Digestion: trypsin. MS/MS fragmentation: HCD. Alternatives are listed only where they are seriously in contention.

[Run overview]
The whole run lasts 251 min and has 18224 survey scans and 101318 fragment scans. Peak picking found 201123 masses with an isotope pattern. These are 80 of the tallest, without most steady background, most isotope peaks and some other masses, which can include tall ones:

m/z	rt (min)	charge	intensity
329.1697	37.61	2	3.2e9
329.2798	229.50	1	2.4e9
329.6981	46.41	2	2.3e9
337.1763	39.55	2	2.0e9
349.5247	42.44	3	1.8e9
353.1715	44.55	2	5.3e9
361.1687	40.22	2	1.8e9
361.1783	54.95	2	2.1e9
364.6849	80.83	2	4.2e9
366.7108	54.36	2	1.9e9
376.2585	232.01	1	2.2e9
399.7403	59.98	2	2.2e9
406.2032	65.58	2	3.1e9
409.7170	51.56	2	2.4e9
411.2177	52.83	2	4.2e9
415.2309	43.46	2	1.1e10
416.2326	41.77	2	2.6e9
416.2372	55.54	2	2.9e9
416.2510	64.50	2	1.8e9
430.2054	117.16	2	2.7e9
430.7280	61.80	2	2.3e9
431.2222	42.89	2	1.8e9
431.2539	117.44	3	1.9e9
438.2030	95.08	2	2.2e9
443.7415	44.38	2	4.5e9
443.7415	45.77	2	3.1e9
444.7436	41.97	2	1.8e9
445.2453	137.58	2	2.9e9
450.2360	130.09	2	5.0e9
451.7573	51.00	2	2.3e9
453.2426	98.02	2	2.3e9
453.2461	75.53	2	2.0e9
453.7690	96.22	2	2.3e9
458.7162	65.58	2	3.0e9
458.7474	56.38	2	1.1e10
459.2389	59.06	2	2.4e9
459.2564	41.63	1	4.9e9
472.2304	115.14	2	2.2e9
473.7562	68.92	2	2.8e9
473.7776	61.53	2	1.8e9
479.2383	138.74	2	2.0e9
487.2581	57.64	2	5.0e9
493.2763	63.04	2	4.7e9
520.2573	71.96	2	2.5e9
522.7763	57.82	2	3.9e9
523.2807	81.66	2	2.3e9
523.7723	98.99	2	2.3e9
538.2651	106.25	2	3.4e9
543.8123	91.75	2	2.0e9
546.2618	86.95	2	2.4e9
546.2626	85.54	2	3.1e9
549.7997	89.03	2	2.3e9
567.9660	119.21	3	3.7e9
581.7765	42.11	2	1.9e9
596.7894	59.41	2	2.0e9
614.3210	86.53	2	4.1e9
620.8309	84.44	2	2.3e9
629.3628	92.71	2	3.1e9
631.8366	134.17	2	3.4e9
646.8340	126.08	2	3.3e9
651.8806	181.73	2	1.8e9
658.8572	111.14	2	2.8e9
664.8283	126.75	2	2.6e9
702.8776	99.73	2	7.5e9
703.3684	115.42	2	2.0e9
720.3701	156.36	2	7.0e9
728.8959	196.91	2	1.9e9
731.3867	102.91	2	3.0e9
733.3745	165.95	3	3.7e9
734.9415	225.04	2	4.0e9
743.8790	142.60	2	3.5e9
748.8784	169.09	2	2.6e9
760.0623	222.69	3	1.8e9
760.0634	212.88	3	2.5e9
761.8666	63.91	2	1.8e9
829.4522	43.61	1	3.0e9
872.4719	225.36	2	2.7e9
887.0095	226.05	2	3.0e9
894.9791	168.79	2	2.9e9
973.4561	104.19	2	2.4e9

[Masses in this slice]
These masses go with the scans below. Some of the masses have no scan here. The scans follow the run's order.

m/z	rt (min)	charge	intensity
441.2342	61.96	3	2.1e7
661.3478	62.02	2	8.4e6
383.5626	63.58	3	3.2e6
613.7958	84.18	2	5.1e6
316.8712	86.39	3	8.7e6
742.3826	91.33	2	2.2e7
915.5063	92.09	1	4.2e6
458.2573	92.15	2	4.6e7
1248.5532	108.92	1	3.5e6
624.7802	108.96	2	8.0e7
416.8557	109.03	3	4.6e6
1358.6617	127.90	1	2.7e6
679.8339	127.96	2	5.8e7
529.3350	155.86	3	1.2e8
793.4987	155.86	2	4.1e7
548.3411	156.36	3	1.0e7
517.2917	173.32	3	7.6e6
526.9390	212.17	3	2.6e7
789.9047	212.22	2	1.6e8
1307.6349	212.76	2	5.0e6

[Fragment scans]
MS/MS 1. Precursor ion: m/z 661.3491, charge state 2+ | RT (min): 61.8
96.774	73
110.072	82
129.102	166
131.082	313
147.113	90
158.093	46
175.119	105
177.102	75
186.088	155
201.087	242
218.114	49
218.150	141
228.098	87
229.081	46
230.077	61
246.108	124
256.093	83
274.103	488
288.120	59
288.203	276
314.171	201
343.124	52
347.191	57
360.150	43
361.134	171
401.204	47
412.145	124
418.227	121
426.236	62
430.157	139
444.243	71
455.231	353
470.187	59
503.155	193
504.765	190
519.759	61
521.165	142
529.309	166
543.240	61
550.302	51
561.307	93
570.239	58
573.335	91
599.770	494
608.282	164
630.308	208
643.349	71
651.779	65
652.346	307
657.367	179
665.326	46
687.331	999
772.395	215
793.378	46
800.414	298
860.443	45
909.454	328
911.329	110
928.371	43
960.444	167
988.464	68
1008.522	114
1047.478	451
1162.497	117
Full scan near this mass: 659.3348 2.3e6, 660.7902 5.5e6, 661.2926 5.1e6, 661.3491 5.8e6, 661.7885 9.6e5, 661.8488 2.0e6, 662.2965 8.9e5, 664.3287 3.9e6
Leading candidate: EAIVHDQPGVTR
Assignment confidence: almost certain
Annotation:
* 455.231 = y8^2
* 909.454 = y8
* 652.346 = parent-H2O^2
* 201.087 = b2
* 772.395 = y7
* 314.171 = b3
* 504.765 = y9^2
* 657.367 = y6
* 529.309 = y5
* 1008.522 = y9
* 175.119 = y1
* 561.307 = y10^2
* 110.072 = imm H
* 550.302 = b5
* 793.378 = b7
* 158.093 = y1-NH3
* 665.326 = b6

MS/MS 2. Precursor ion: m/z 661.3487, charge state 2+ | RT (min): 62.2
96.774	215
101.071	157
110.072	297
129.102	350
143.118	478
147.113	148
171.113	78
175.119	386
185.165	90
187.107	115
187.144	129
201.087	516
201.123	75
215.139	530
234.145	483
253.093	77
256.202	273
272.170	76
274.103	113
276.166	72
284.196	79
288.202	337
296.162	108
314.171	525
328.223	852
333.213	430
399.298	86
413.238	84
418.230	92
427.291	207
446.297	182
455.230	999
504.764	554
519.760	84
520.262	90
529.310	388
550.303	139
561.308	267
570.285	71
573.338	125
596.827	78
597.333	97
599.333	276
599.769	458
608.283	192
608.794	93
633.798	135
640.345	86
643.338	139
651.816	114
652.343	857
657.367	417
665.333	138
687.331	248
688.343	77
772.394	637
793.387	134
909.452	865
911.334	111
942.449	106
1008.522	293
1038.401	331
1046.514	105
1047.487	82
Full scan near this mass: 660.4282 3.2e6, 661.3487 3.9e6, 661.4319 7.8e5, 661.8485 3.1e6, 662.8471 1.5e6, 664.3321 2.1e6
The same precursor as scan 1 and at about the same time. Shared peaks include that scan's y5, y6, y7, y8, y8^2, y9, y9^2 and y10^2.
Leading candidate: EAIVHDQPGVTR
Assignment confidence: almost certain
Annotation:
* 455.230 = y8^2
* 909.452 = y8
* 652.343 = parent-H2O^2
* 772.394 = y7
* 504.764 = y9^2
* 314.171 = b3
* 201.087 = b2
* 657.367 = y6
* 529.310 = y5
* 175.119 = y1
* 110.072 = imm H
* 1008.522 = y9
* 561.308 = y10^2
* 101.071 = imm Q
* 550.303 = b5
* 665.333 = b6
* 793.387 = b7
* 296.162 = b3-H2O
* 1046.514 = b10
* 597.333 = y11^2 iso1
* 640.345 = y6-NH3
* 413.238 = b4
* 284.196 = internal AIV
* 596.827 = y11^2
* 253.093 = internal HD
* 201.123 = internal VT
* 276.166 = y2

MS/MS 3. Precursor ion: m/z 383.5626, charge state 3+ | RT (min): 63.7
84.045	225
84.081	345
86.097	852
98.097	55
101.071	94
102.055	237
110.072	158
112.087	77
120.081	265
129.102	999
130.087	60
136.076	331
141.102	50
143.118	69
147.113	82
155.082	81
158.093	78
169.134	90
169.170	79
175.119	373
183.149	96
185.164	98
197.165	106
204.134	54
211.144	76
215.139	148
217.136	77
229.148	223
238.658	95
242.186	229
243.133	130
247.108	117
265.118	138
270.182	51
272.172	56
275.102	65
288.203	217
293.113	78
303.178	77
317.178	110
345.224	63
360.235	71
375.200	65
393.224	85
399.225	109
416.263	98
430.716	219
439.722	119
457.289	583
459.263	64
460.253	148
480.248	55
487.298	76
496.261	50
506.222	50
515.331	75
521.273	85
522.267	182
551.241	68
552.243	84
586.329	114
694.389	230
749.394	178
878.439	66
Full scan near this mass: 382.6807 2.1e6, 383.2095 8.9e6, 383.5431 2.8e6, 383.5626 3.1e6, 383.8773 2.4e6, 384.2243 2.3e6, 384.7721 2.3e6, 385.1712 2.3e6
Leading candidate: HRPIEVQIR as its M+1 isotope
Assignment confidence: more likely than not
Annotation:
* 86.097 = imm L/I
* 175.119 = y1
* 102.055 = imm E
* 84.045 = imm E-H2O
* 288.203 = y2
* 110.072 = imm H
* 317.178 = b5^2
* 416.263 = y3
* 101.071 = imm Q
* 158.093 = y1-NH3
* 112.087 = imm R-NH3
* 515.331 = y4

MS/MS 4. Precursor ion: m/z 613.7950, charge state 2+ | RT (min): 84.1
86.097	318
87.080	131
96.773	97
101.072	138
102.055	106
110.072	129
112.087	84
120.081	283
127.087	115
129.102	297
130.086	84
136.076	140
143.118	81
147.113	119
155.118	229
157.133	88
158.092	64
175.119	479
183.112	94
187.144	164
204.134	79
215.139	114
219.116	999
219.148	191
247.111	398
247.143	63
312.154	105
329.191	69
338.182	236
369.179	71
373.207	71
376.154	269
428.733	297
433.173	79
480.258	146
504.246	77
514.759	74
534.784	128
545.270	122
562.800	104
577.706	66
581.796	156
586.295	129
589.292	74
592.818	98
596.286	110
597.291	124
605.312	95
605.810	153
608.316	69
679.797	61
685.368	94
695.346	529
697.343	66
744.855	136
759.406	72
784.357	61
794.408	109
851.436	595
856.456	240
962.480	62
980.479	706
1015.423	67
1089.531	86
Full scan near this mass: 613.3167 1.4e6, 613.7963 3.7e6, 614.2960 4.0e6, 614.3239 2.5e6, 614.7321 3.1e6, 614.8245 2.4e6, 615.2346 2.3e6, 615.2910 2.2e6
Leading candidate: M[Oxidation]VEGVSQGFTR
Assignment confidence: almost certain
Annotation:
* 219.116 = a2
* 980.479 = y9
* 851.436 = y8
* 695.346 = y6
* 175.119 = y1
* 247.111 = b2
* 120.081 = imm F
* 376.154 = b3
* 581.796 = parent-CH4SO^2
* 480.258 = y4
* 101.072 = imm Q
* 794.408 = y7
* 102.055 = imm E
* 312.154 = b3-CH4SO
* 183.112 = b2-CH4SO
* 112.087 = imm R-NH3
* 433.173 = b4
* 369.179 = b4-CH4SO
* 608.316 = y5
* 158.092 = y1-NH3

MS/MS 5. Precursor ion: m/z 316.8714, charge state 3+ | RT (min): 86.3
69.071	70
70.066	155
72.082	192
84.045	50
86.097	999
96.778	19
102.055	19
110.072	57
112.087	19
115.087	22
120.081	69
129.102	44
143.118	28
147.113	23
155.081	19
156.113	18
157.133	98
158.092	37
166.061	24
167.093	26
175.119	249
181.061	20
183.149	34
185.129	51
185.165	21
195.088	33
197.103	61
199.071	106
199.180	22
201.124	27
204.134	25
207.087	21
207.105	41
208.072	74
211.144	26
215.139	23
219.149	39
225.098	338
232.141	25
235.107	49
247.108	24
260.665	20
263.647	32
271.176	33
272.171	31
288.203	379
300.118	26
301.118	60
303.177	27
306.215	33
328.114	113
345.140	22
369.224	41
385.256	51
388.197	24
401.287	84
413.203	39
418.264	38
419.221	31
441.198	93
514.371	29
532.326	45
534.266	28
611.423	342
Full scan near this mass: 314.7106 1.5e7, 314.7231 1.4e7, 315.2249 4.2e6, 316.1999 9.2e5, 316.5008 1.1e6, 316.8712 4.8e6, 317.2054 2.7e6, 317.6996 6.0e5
Leading candidate: LSHPLLLR
Assignment confidence: almost certain
Annotation:
* 86.097 = imm L/I
* 288.203 = y2
* 611.423 = y5
* 225.098 = internal SH
* 175.119 = y1
* 70.066 = imm P
* 401.287 = y3
* 197.103 = internal SH-CO
* 110.072 = imm H
* 418.264 = y7^2
* 158.092 = y1-NH3
* 183.149 = internal PL-CO
* 271.176 = y2-NH3
* 306.215 = y5^2
* 514.371 = y4
* 201.124 = b2
* 211.144 = internal PL
* 207.087 = internal SH-H2O
* 112.087 = imm R-NH3

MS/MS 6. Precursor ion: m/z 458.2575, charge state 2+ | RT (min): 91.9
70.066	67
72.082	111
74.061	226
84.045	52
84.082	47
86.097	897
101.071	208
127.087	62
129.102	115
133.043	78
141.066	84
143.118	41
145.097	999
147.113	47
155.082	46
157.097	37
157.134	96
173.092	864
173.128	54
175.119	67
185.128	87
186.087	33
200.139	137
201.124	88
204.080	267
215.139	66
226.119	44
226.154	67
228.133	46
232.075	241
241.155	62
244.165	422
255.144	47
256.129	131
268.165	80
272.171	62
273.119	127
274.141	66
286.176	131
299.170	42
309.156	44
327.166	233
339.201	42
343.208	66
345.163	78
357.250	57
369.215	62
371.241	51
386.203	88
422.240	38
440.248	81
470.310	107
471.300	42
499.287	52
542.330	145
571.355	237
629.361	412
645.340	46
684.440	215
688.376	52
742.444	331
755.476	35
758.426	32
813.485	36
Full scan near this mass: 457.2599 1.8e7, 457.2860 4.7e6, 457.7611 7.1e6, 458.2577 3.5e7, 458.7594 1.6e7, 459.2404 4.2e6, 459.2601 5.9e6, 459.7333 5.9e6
Leading candidate: C[Carbamidomethyl]ALTVVPR
Assignment confidence: almost certain
Annotation:
* 86.097 = imm L/I
* 204.080 = a2
* 232.075 = b2
* 571.355 = y5
* 74.061 = imm T
* 684.440 = y6
* 286.176 = internal ALT
* 72.082 = imm V
* 470.310 = y4
* 268.165 = internal ALT-H2O
* 345.163 = b3
* 133.043 = a1
* 175.119 = y1
* 70.066 = imm P
* 272.171 = y2
* 371.241 = y3
* 255.144 = y2-NH3
* 755.476 = y7

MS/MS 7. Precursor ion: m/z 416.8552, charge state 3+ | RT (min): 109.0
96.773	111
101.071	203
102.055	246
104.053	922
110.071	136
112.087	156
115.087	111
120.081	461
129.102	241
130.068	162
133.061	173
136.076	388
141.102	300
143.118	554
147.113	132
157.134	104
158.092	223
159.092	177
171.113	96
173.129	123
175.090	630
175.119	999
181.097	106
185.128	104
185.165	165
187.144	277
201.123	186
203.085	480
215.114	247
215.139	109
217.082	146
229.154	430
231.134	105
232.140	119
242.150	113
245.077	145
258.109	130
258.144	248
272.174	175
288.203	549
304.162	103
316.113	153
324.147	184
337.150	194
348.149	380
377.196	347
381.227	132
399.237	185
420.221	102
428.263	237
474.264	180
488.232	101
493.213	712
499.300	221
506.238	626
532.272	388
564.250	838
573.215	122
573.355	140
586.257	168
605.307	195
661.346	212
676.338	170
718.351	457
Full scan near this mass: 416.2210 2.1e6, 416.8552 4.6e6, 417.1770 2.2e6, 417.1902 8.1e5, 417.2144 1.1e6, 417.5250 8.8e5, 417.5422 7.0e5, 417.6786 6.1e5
Leading candidate: DEADAAAVEAMR
Assignment confidence: almost certain
Annotation:
* 175.119 = y1
* 104.053 = imm M
* 506.238 = y4
* 377.196 = y3
* 102.055 = imm E
* 158.092 = y1-NH3
* 605.307 = y5
* 676.338 = y6
* 112.087 = imm R-NH3
* 316.113 = b3
* 217.082 = a2
* 245.077 = b2
* 258.109 = internal ADA
* 573.215 = b6
* 242.150 = internal AAV
* 488.232 = y4-H2O

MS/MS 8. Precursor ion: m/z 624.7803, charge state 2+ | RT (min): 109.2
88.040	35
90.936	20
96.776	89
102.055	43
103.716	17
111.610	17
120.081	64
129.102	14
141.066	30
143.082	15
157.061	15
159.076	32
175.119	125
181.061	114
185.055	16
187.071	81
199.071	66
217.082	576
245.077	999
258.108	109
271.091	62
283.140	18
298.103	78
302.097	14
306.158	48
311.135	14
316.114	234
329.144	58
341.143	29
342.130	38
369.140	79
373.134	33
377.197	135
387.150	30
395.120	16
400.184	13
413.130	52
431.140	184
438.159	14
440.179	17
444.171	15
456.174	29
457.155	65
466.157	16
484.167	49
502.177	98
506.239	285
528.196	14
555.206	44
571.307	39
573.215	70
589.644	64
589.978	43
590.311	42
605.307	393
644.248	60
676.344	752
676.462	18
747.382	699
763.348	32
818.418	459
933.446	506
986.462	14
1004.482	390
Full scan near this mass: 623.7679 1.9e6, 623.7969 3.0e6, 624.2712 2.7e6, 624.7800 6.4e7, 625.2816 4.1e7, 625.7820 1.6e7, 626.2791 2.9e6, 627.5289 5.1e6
The same neutral mass as scan 7, in a different charge state and at about the same time. The peaks in common include that scan's b2, b3, b6, y1, y3, y4, y5 and y6.
Leading candidate: DEADAAAVEAMR
Assignment confidence: almost certain
Annotation:
* 245.077 = b2
* 676.344 = y6
* 747.382 = y7
* 217.082 = a2
* 933.446 = y9
* 818.418 = y8
* 605.307 = y5
* 1004.482 = y10
* 506.239 = y4
* 316.114 = b3
* 431.140 = b4
* 377.197 = y3
* 175.119 = y1
* 258.108 = internal ADA
* 502.177 = b5
* 187.071 = internal AD
* 298.103 = b3-H2O
* 573.215 = b6
* 644.248 = b7
* 329.144 = internal ADAA
* 413.130 = b4-H2O
* 484.167 = b5-H2O
* 306.158 = y2
* 555.206 = b6-H2O
* 102.055 = imm E
* 88.040 = a1
* 159.076 = internal AD-CO
* 387.150 = internal EADA
* 143.082 = internal AA
* 986.462 = y10-H2O

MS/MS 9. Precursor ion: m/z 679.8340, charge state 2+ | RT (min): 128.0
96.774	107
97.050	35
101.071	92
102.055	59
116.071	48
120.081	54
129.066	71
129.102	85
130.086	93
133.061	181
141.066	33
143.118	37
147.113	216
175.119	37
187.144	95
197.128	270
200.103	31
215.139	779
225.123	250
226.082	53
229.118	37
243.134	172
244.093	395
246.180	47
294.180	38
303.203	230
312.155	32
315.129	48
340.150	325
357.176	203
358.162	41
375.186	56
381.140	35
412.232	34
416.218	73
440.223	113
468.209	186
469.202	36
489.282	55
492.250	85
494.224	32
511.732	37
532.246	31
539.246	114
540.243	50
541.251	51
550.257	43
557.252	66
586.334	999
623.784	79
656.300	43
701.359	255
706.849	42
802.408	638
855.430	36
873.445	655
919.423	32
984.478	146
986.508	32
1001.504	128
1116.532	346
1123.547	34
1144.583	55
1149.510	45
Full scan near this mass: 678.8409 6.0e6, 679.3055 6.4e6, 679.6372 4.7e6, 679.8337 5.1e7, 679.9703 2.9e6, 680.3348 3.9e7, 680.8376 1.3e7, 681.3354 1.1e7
Leading candidate: ELDQATDPWGVK
Assignment confidence: almost certain
Annotation:
* 586.334 = y5
* 215.139 = a2
* 873.445 = y8
* 802.408 = y7
* 244.093 = internal DQ
* 1116.532 = y10
* 340.150 = b3-H2O
* 701.359 = y6
* 225.123 = b2-H2O
* 303.203 = y3
* 147.113 = y1
* 357.176 = internal LDQ
* 468.209 = b4-H2O
* 243.134 = b2
* 984.478 = y9-NH3
* 1001.504 = y9
* 539.246 = b5-H2O
* 130.086 = y1-NH3
* 101.071 = imm Q
* 129.102 = y1-H2O
* 492.250 = y9-H2O^2
* 557.252 = b5
* 102.055 = a1
* 489.282 = y4
* 315.129 = internal DQA
* 246.180 = y2
* 550.257 = y10-NH3^2
* 358.162 = b3
* 229.118 = internal LD
* 855.430 = y8-H2O
* 200.103 = internal QA

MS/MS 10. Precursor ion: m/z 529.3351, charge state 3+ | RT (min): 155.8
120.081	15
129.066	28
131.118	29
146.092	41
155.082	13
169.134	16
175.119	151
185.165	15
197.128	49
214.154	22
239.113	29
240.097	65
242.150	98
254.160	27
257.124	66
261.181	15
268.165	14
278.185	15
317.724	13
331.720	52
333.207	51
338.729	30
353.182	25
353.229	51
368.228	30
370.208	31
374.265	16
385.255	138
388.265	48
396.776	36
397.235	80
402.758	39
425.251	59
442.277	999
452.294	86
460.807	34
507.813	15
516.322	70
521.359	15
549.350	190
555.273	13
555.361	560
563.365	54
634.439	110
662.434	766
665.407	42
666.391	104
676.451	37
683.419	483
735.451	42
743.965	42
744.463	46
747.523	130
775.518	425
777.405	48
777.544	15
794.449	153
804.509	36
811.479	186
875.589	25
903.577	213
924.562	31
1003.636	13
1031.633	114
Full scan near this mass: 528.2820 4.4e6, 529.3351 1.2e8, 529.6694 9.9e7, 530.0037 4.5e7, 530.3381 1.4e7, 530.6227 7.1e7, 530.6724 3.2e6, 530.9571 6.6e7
Leading candidate: VPRPVLLQQIGPLR
Assignment confidence: almost certain
Annotation:
* 442.277 = y4
* 662.434 = b6
* 555.361 = y5
* 683.419 = y6
* 775.518 = b7
* 903.577 = b8
* 549.350 = b5
* 811.479 = y7
* 794.449 = y7-NH3
* 175.119 = y1
* 385.255 = y3
* 747.523 = a7
* 1031.633 = b9
* 634.439 = a6
* 666.391 = y6-NH3
* 242.150 = internal LQ
* 452.294 = b8^2
* 516.322 = b9^2
* 257.124 = internal QQ
* 425.251 = y4-NH3
* 563.365 = internal PRPVL
* 331.720 = b6^2
* 353.229 = b3
* 197.128 = b2
* 388.265 = b7^2
* 744.463 = y13^2 iso1
* 735.451 = y13-NH3^2
* 743.965 = y13^2
* 676.451 = internal PRPVLL
* 370.208 = internal LQQ
* 924.562 = y8
* 368.228 = y3-NH3
* 254.160 = internal PR
* 214.154 = internal LQ-CO
* 169.134 = a2
* 507.813 = b9-NH3^2
* 521.359 = a5
* 278.185 = y5^2
* 268.165 = internal IGP
* 155.082 = internal GP
* 1003.636 = a9

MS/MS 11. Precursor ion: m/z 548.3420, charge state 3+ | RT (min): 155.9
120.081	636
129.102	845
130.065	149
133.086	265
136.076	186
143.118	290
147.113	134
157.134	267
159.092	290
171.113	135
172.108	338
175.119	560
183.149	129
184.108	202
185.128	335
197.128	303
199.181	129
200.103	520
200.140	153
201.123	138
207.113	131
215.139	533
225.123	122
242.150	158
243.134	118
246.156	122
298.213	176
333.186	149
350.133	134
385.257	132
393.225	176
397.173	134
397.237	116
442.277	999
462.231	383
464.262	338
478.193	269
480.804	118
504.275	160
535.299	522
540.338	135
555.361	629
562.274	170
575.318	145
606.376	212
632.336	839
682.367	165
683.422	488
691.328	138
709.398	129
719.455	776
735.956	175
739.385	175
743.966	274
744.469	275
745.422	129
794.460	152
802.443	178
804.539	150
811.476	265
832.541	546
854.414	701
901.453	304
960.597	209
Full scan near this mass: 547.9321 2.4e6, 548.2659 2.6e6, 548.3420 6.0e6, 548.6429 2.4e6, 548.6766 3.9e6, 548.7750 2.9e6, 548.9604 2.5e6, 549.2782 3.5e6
Relative to scan 10, this peptide measures about 57.02 Da heavier. Recurring here: scan 10's y1, y3, y4, y5, y6, y7 and y13^2. Moved by the same mass, divided by the ion's charge: that scan's b5 to 606.376, b6 to 719.455, b7 to 832.541, b8 to 960.597, b8^2 to 480.804.
Leading candidate: [Carbamidomethyl]-VPRPVLLQQIGPLR
Assignment confidence: more likely than not
Annotation:
* 442.277 = y4
* 129.102 = a1
* 719.455 = b6
* 555.361 = y5
* 175.119 = y1
* 832.541 = b7
* 683.422 = y6
* 744.469 = y13^2 iso1
* 743.966 = y13^2
* 811.476 = y7
* 606.376 = b5
* 960.597 = b8
* 393.225 = b3-NH3
* 794.460 = y7-NH3
* 385.257 = y3
* 480.804 = b8^2

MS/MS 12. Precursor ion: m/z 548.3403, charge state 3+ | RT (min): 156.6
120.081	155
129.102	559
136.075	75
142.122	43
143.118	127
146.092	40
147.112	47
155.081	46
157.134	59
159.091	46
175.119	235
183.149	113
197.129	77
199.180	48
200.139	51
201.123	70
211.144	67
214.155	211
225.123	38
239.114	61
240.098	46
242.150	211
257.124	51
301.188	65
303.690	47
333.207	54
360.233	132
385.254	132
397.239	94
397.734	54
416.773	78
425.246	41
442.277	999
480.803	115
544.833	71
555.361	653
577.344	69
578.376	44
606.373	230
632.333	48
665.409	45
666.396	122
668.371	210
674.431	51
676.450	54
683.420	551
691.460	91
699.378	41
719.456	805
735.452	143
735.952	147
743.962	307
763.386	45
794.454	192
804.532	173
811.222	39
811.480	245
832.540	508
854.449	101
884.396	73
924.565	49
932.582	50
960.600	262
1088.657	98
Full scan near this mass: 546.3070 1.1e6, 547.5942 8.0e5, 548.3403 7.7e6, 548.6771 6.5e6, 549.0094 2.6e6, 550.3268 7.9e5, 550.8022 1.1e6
Against scan 10, this peptide measures about 57.02 Da heavier. Recurring here: that scan's y1, y3, y4, y5, y6, y7, y8 and y13^2. Shifted by that mass, divided by the ion's charge: scan 10's b5 to 606.373, b6 to 719.456, b6^2 to 360.233, b7 to 832.540, b7^2 to 416.773.
Leading candidate: [Carbamidomethyl]-VPRPVLLQQIGPLR
Assignment confidence: about even
Annotation:
* 442.277 = y4
* 719.456 = b6
* 555.361 = y5
* 129.102 = a1
* 683.420 = y6
* 832.540 = b7
* 743.962 = y13^2
* 960.600 = b8
* 811.480 = y7
* 175.119 = y1
* 606.373 = b5
* 214.155 = internal LQ-CO
* 242.150 = internal LQ
* 794.454 = y7-NH3
* 735.952 = y13-NH3^2 iso1
* 735.452 = y13-NH3^2
* 385.254 = y3
* 360.233 = b6^2
* 666.396 = y6-NH3
* 480.803 = b8^2
* 183.149 = internal PL-CO
* 1088.657 = b9
* 691.460 = a6
* 416.773 = b7^2
* 197.129 = internal PV
* 544.833 = b9^2
* 211.144 = internal PL
* 676.450 = internal PRPVLL
* 257.124 = internal QQ
* 924.565 = y8
* 303.690 = b5^2
* 155.081 = internal GP
* 578.376 = a5
* 425.246 = y4-NH3

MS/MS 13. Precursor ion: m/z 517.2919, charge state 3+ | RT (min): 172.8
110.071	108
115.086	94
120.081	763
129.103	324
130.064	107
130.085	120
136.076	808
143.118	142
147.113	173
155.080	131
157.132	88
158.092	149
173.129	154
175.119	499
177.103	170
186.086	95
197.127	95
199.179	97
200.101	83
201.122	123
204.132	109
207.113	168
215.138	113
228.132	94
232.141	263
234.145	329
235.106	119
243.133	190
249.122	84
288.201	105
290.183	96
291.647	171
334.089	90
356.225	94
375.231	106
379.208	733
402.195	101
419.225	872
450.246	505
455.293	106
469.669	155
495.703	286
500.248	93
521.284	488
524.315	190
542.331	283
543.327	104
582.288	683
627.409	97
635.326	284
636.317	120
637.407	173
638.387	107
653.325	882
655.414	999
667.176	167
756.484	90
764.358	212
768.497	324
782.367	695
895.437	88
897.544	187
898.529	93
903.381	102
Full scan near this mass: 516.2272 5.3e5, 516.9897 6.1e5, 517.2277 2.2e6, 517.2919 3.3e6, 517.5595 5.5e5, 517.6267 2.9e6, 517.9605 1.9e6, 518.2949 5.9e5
Leading candidate: KNIVSLLEAYGQSK
Assignment confidence: almost certain
Annotation:
* 655.414 = b6
* 653.325 = y6
* 419.225 = y4
* 136.076 = imm Y
* 782.367 = y7
* 582.288 = y5
* 234.145 = y2
* 129.103 = y1-H2O
* 768.497 = b7
* 542.331 = b5
* 764.358 = y7-H2O
* 524.315 = b5-H2O
* 243.133 = internal LE
* 897.544 = b8
* 637.407 = b6-H2O
* 147.113 = y1
* 291.647 = y5^2
* 207.113 = internal AY-CO
* 173.129 = internal SL-CO
* 158.092 = internal GQ-CO
* 201.122 = internal SL
* 130.085 = y1-NH3
* 235.106 = internal AY
* 215.138 = internal LE-CO
* 638.387 = b6-NH3
* 455.293 = b4
* 402.195 = y4-NH3
* 186.086 = internal GQ
* 228.132 = internal NI
* 356.225 = b3

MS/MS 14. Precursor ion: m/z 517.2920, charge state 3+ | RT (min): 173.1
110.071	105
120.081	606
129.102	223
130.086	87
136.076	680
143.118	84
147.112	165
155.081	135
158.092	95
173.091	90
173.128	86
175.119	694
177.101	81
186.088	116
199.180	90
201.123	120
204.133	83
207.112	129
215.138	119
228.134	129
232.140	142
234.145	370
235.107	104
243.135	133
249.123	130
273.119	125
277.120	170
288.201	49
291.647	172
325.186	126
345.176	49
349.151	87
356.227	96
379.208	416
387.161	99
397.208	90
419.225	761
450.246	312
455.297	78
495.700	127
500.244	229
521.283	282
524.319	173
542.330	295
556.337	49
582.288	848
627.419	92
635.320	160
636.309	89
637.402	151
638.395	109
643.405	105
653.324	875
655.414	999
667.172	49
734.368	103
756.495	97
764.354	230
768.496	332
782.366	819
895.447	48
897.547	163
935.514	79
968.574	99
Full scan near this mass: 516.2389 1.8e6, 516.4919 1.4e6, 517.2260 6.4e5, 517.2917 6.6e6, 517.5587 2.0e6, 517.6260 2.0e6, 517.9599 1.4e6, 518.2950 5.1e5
The same precursor as scan 13 and at about the same time. The peaks in common include scan 13's b8, y1, y2, y4, y5, y5^2, y6 and y7.
Leading candidate: KNIVSLLEAYGQSK
Assignment confidence: almost certain
Annotation:
* 655.414 = b6
* 653.324 = y6
* 582.288 = y5
* 782.366 = y7
* 419.225 = y4
* 136.076 = imm Y
* 234.145 = y2
* 768.496 = b7
* 542.330 = b5
* 764.354 = y7-H2O
* 129.102 = y1-H2O
* 524.319 = b5-H2O
* 291.647 = y5^2
* 147.112 = y1
* 897.547 = b8
* 637.402 = b6-H2O
* 243.135 = internal LE
* 207.112 = internal AY-CO
* 228.134 = internal NI
* 273.119 = internal GQS
* 201.123 = internal SL
* 215.138 = internal LE-CO
* 186.088 = internal GQ
* 235.107 = internal AY
* 968.574 = b9
* 356.227 = b3
* 158.092 = internal GQ-CO
* 627.419 = a6
* 173.091 = y3-NH3^2
* 130.086 = y1-NH3
* 349.151 = internal YGQ
* 173.128 = internal SL-CO
* 455.297 = b4
* 345.176 = y3-NH3
* 895.447 = y8

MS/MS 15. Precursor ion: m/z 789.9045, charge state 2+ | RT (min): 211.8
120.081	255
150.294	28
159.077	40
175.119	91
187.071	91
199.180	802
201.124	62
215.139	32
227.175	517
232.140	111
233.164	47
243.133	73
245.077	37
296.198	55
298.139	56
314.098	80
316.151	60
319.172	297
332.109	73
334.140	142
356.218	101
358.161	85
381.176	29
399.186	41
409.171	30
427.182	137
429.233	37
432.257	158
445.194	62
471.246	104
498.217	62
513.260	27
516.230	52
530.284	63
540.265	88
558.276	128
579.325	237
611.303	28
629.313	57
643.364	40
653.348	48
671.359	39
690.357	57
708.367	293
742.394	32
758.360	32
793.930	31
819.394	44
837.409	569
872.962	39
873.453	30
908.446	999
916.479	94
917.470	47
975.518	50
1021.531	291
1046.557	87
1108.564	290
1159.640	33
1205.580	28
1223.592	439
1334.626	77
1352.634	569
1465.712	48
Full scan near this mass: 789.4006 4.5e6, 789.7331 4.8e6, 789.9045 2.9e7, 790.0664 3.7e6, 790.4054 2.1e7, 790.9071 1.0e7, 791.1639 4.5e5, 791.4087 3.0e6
Leading candidate: LLEDSLAEEFLSGR
Assignment confidence: almost certain
Annotation:
* 908.446 = y8
* 199.180 = a2
* 837.409 = y7
* 1352.634 = y12
* 227.175 = b2
* 1223.592 = y11
* 319.172 = y3
* 708.367 = y6
* 1021.531 = y9
* 1108.564 = y10
* 120.081 = imm F
* 579.325 = y5
* 432.257 = y4
* 558.276 = b5
* 232.140 = y2
* 471.246 = b4
* 356.218 = b3
* 175.119 = y1
* 540.265 = b5-H2O
* 358.161 = internal LED
* 314.098 = internal EDS-H2O
* 1334.626 = y12-H2O
* 243.133 = internal LE
* 332.109 = internal EDS
* 530.284 = a5
* 201.124 = internal SL
* 445.194 = internal LEDS
* 316.151 = internal DSL
* 690.357 = y6-H2O
* 298.139 = internal DSL-H2O
* 653.348 = b6-H2O
* 1465.712 = y13
* 819.394 = y7-H2O
* 643.364 = a6
* 671.359 = b6
* 245.077 = internal ED
* 215.139 = internal LE-CO
* 742.394 = b7
* 1205.580 = y11-H2O

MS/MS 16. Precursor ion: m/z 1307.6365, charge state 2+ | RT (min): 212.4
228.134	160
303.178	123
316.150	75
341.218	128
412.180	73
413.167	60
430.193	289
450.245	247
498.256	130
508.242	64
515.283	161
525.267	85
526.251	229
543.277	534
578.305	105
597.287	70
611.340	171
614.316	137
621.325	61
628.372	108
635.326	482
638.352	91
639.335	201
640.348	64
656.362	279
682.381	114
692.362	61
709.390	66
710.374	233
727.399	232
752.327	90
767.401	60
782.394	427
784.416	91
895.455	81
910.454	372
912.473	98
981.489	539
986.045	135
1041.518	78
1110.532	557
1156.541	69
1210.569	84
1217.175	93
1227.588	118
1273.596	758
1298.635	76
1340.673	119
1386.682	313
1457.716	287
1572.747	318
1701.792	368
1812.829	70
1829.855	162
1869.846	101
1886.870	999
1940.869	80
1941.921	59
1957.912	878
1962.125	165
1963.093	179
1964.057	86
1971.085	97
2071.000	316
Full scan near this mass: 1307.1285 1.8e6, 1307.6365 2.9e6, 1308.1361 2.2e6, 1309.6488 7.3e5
Leading candidate: SDLDLLAGQEDALYEAQFGQFQR
Assignment confidence: highly likely
Annotation:
* 1886.870 = y16
* 1957.912 = y17
* 1273.596 = y10
* 1110.532 = y9
* 981.489 = y8
* 635.326 = y5
* 782.394 = y6
* 910.454 = y7
* 1701.792 = y14
* 1572.747 = y13
* 2071.000 = y18
* 1386.682 = y11
* 1457.716 = y12
* 450.245 = y3
* 710.374 = b7-H2O
* 526.251 = b5-H2O
* 639.335 = b6-H2O
* 1829.855 = y15
* 303.178 = y2
* 578.305 = y4
* 1869.846 = y16-NH3
* 1210.569 = b12-H2O
* 895.455 = b9-H2O
* 1940.869 = y17-NH3
* 316.150 = b3
* 1812.829 = y15-NH3
* 767.401 = b8-H2O
* 413.167 = b4-H2O

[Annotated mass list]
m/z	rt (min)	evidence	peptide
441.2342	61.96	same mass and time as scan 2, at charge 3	EAIVHDQPGVTR
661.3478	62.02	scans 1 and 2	EAIVHDQPGVTR
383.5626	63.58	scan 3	HRPIEVQIR as its M+1 isotope (uncertain)
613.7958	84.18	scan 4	M[Oxidation]VEGVSQGFTR
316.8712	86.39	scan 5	LSHPLLLR
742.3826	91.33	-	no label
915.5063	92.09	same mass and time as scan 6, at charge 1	C[Carbamidomethyl]ALTVVPR
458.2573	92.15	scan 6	C[Carbamidomethyl]ALTVVPR
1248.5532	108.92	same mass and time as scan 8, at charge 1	DEADAAAVEAMR
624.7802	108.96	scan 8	DEADAAAVEAMR
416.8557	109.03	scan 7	DEADAAAVEAMR
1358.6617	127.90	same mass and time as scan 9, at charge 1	ELDQATDPWGVK
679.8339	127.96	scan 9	ELDQATDPWGVK
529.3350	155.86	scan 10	VPRPVLLQQIGPLR
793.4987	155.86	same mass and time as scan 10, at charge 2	VPRPVLLQQIGPLR
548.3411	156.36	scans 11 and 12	[Carbamidomethyl]-VPRPVLLQQIGPLR (uncertain)
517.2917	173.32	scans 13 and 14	KNIVSLLEAYGQSK
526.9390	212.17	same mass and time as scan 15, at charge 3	LLEDSLAEEFLSGR
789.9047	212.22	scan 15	LLEDSLAEEFLSGR
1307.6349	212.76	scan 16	SDLDLLAGQEDALYEAQFGQFQR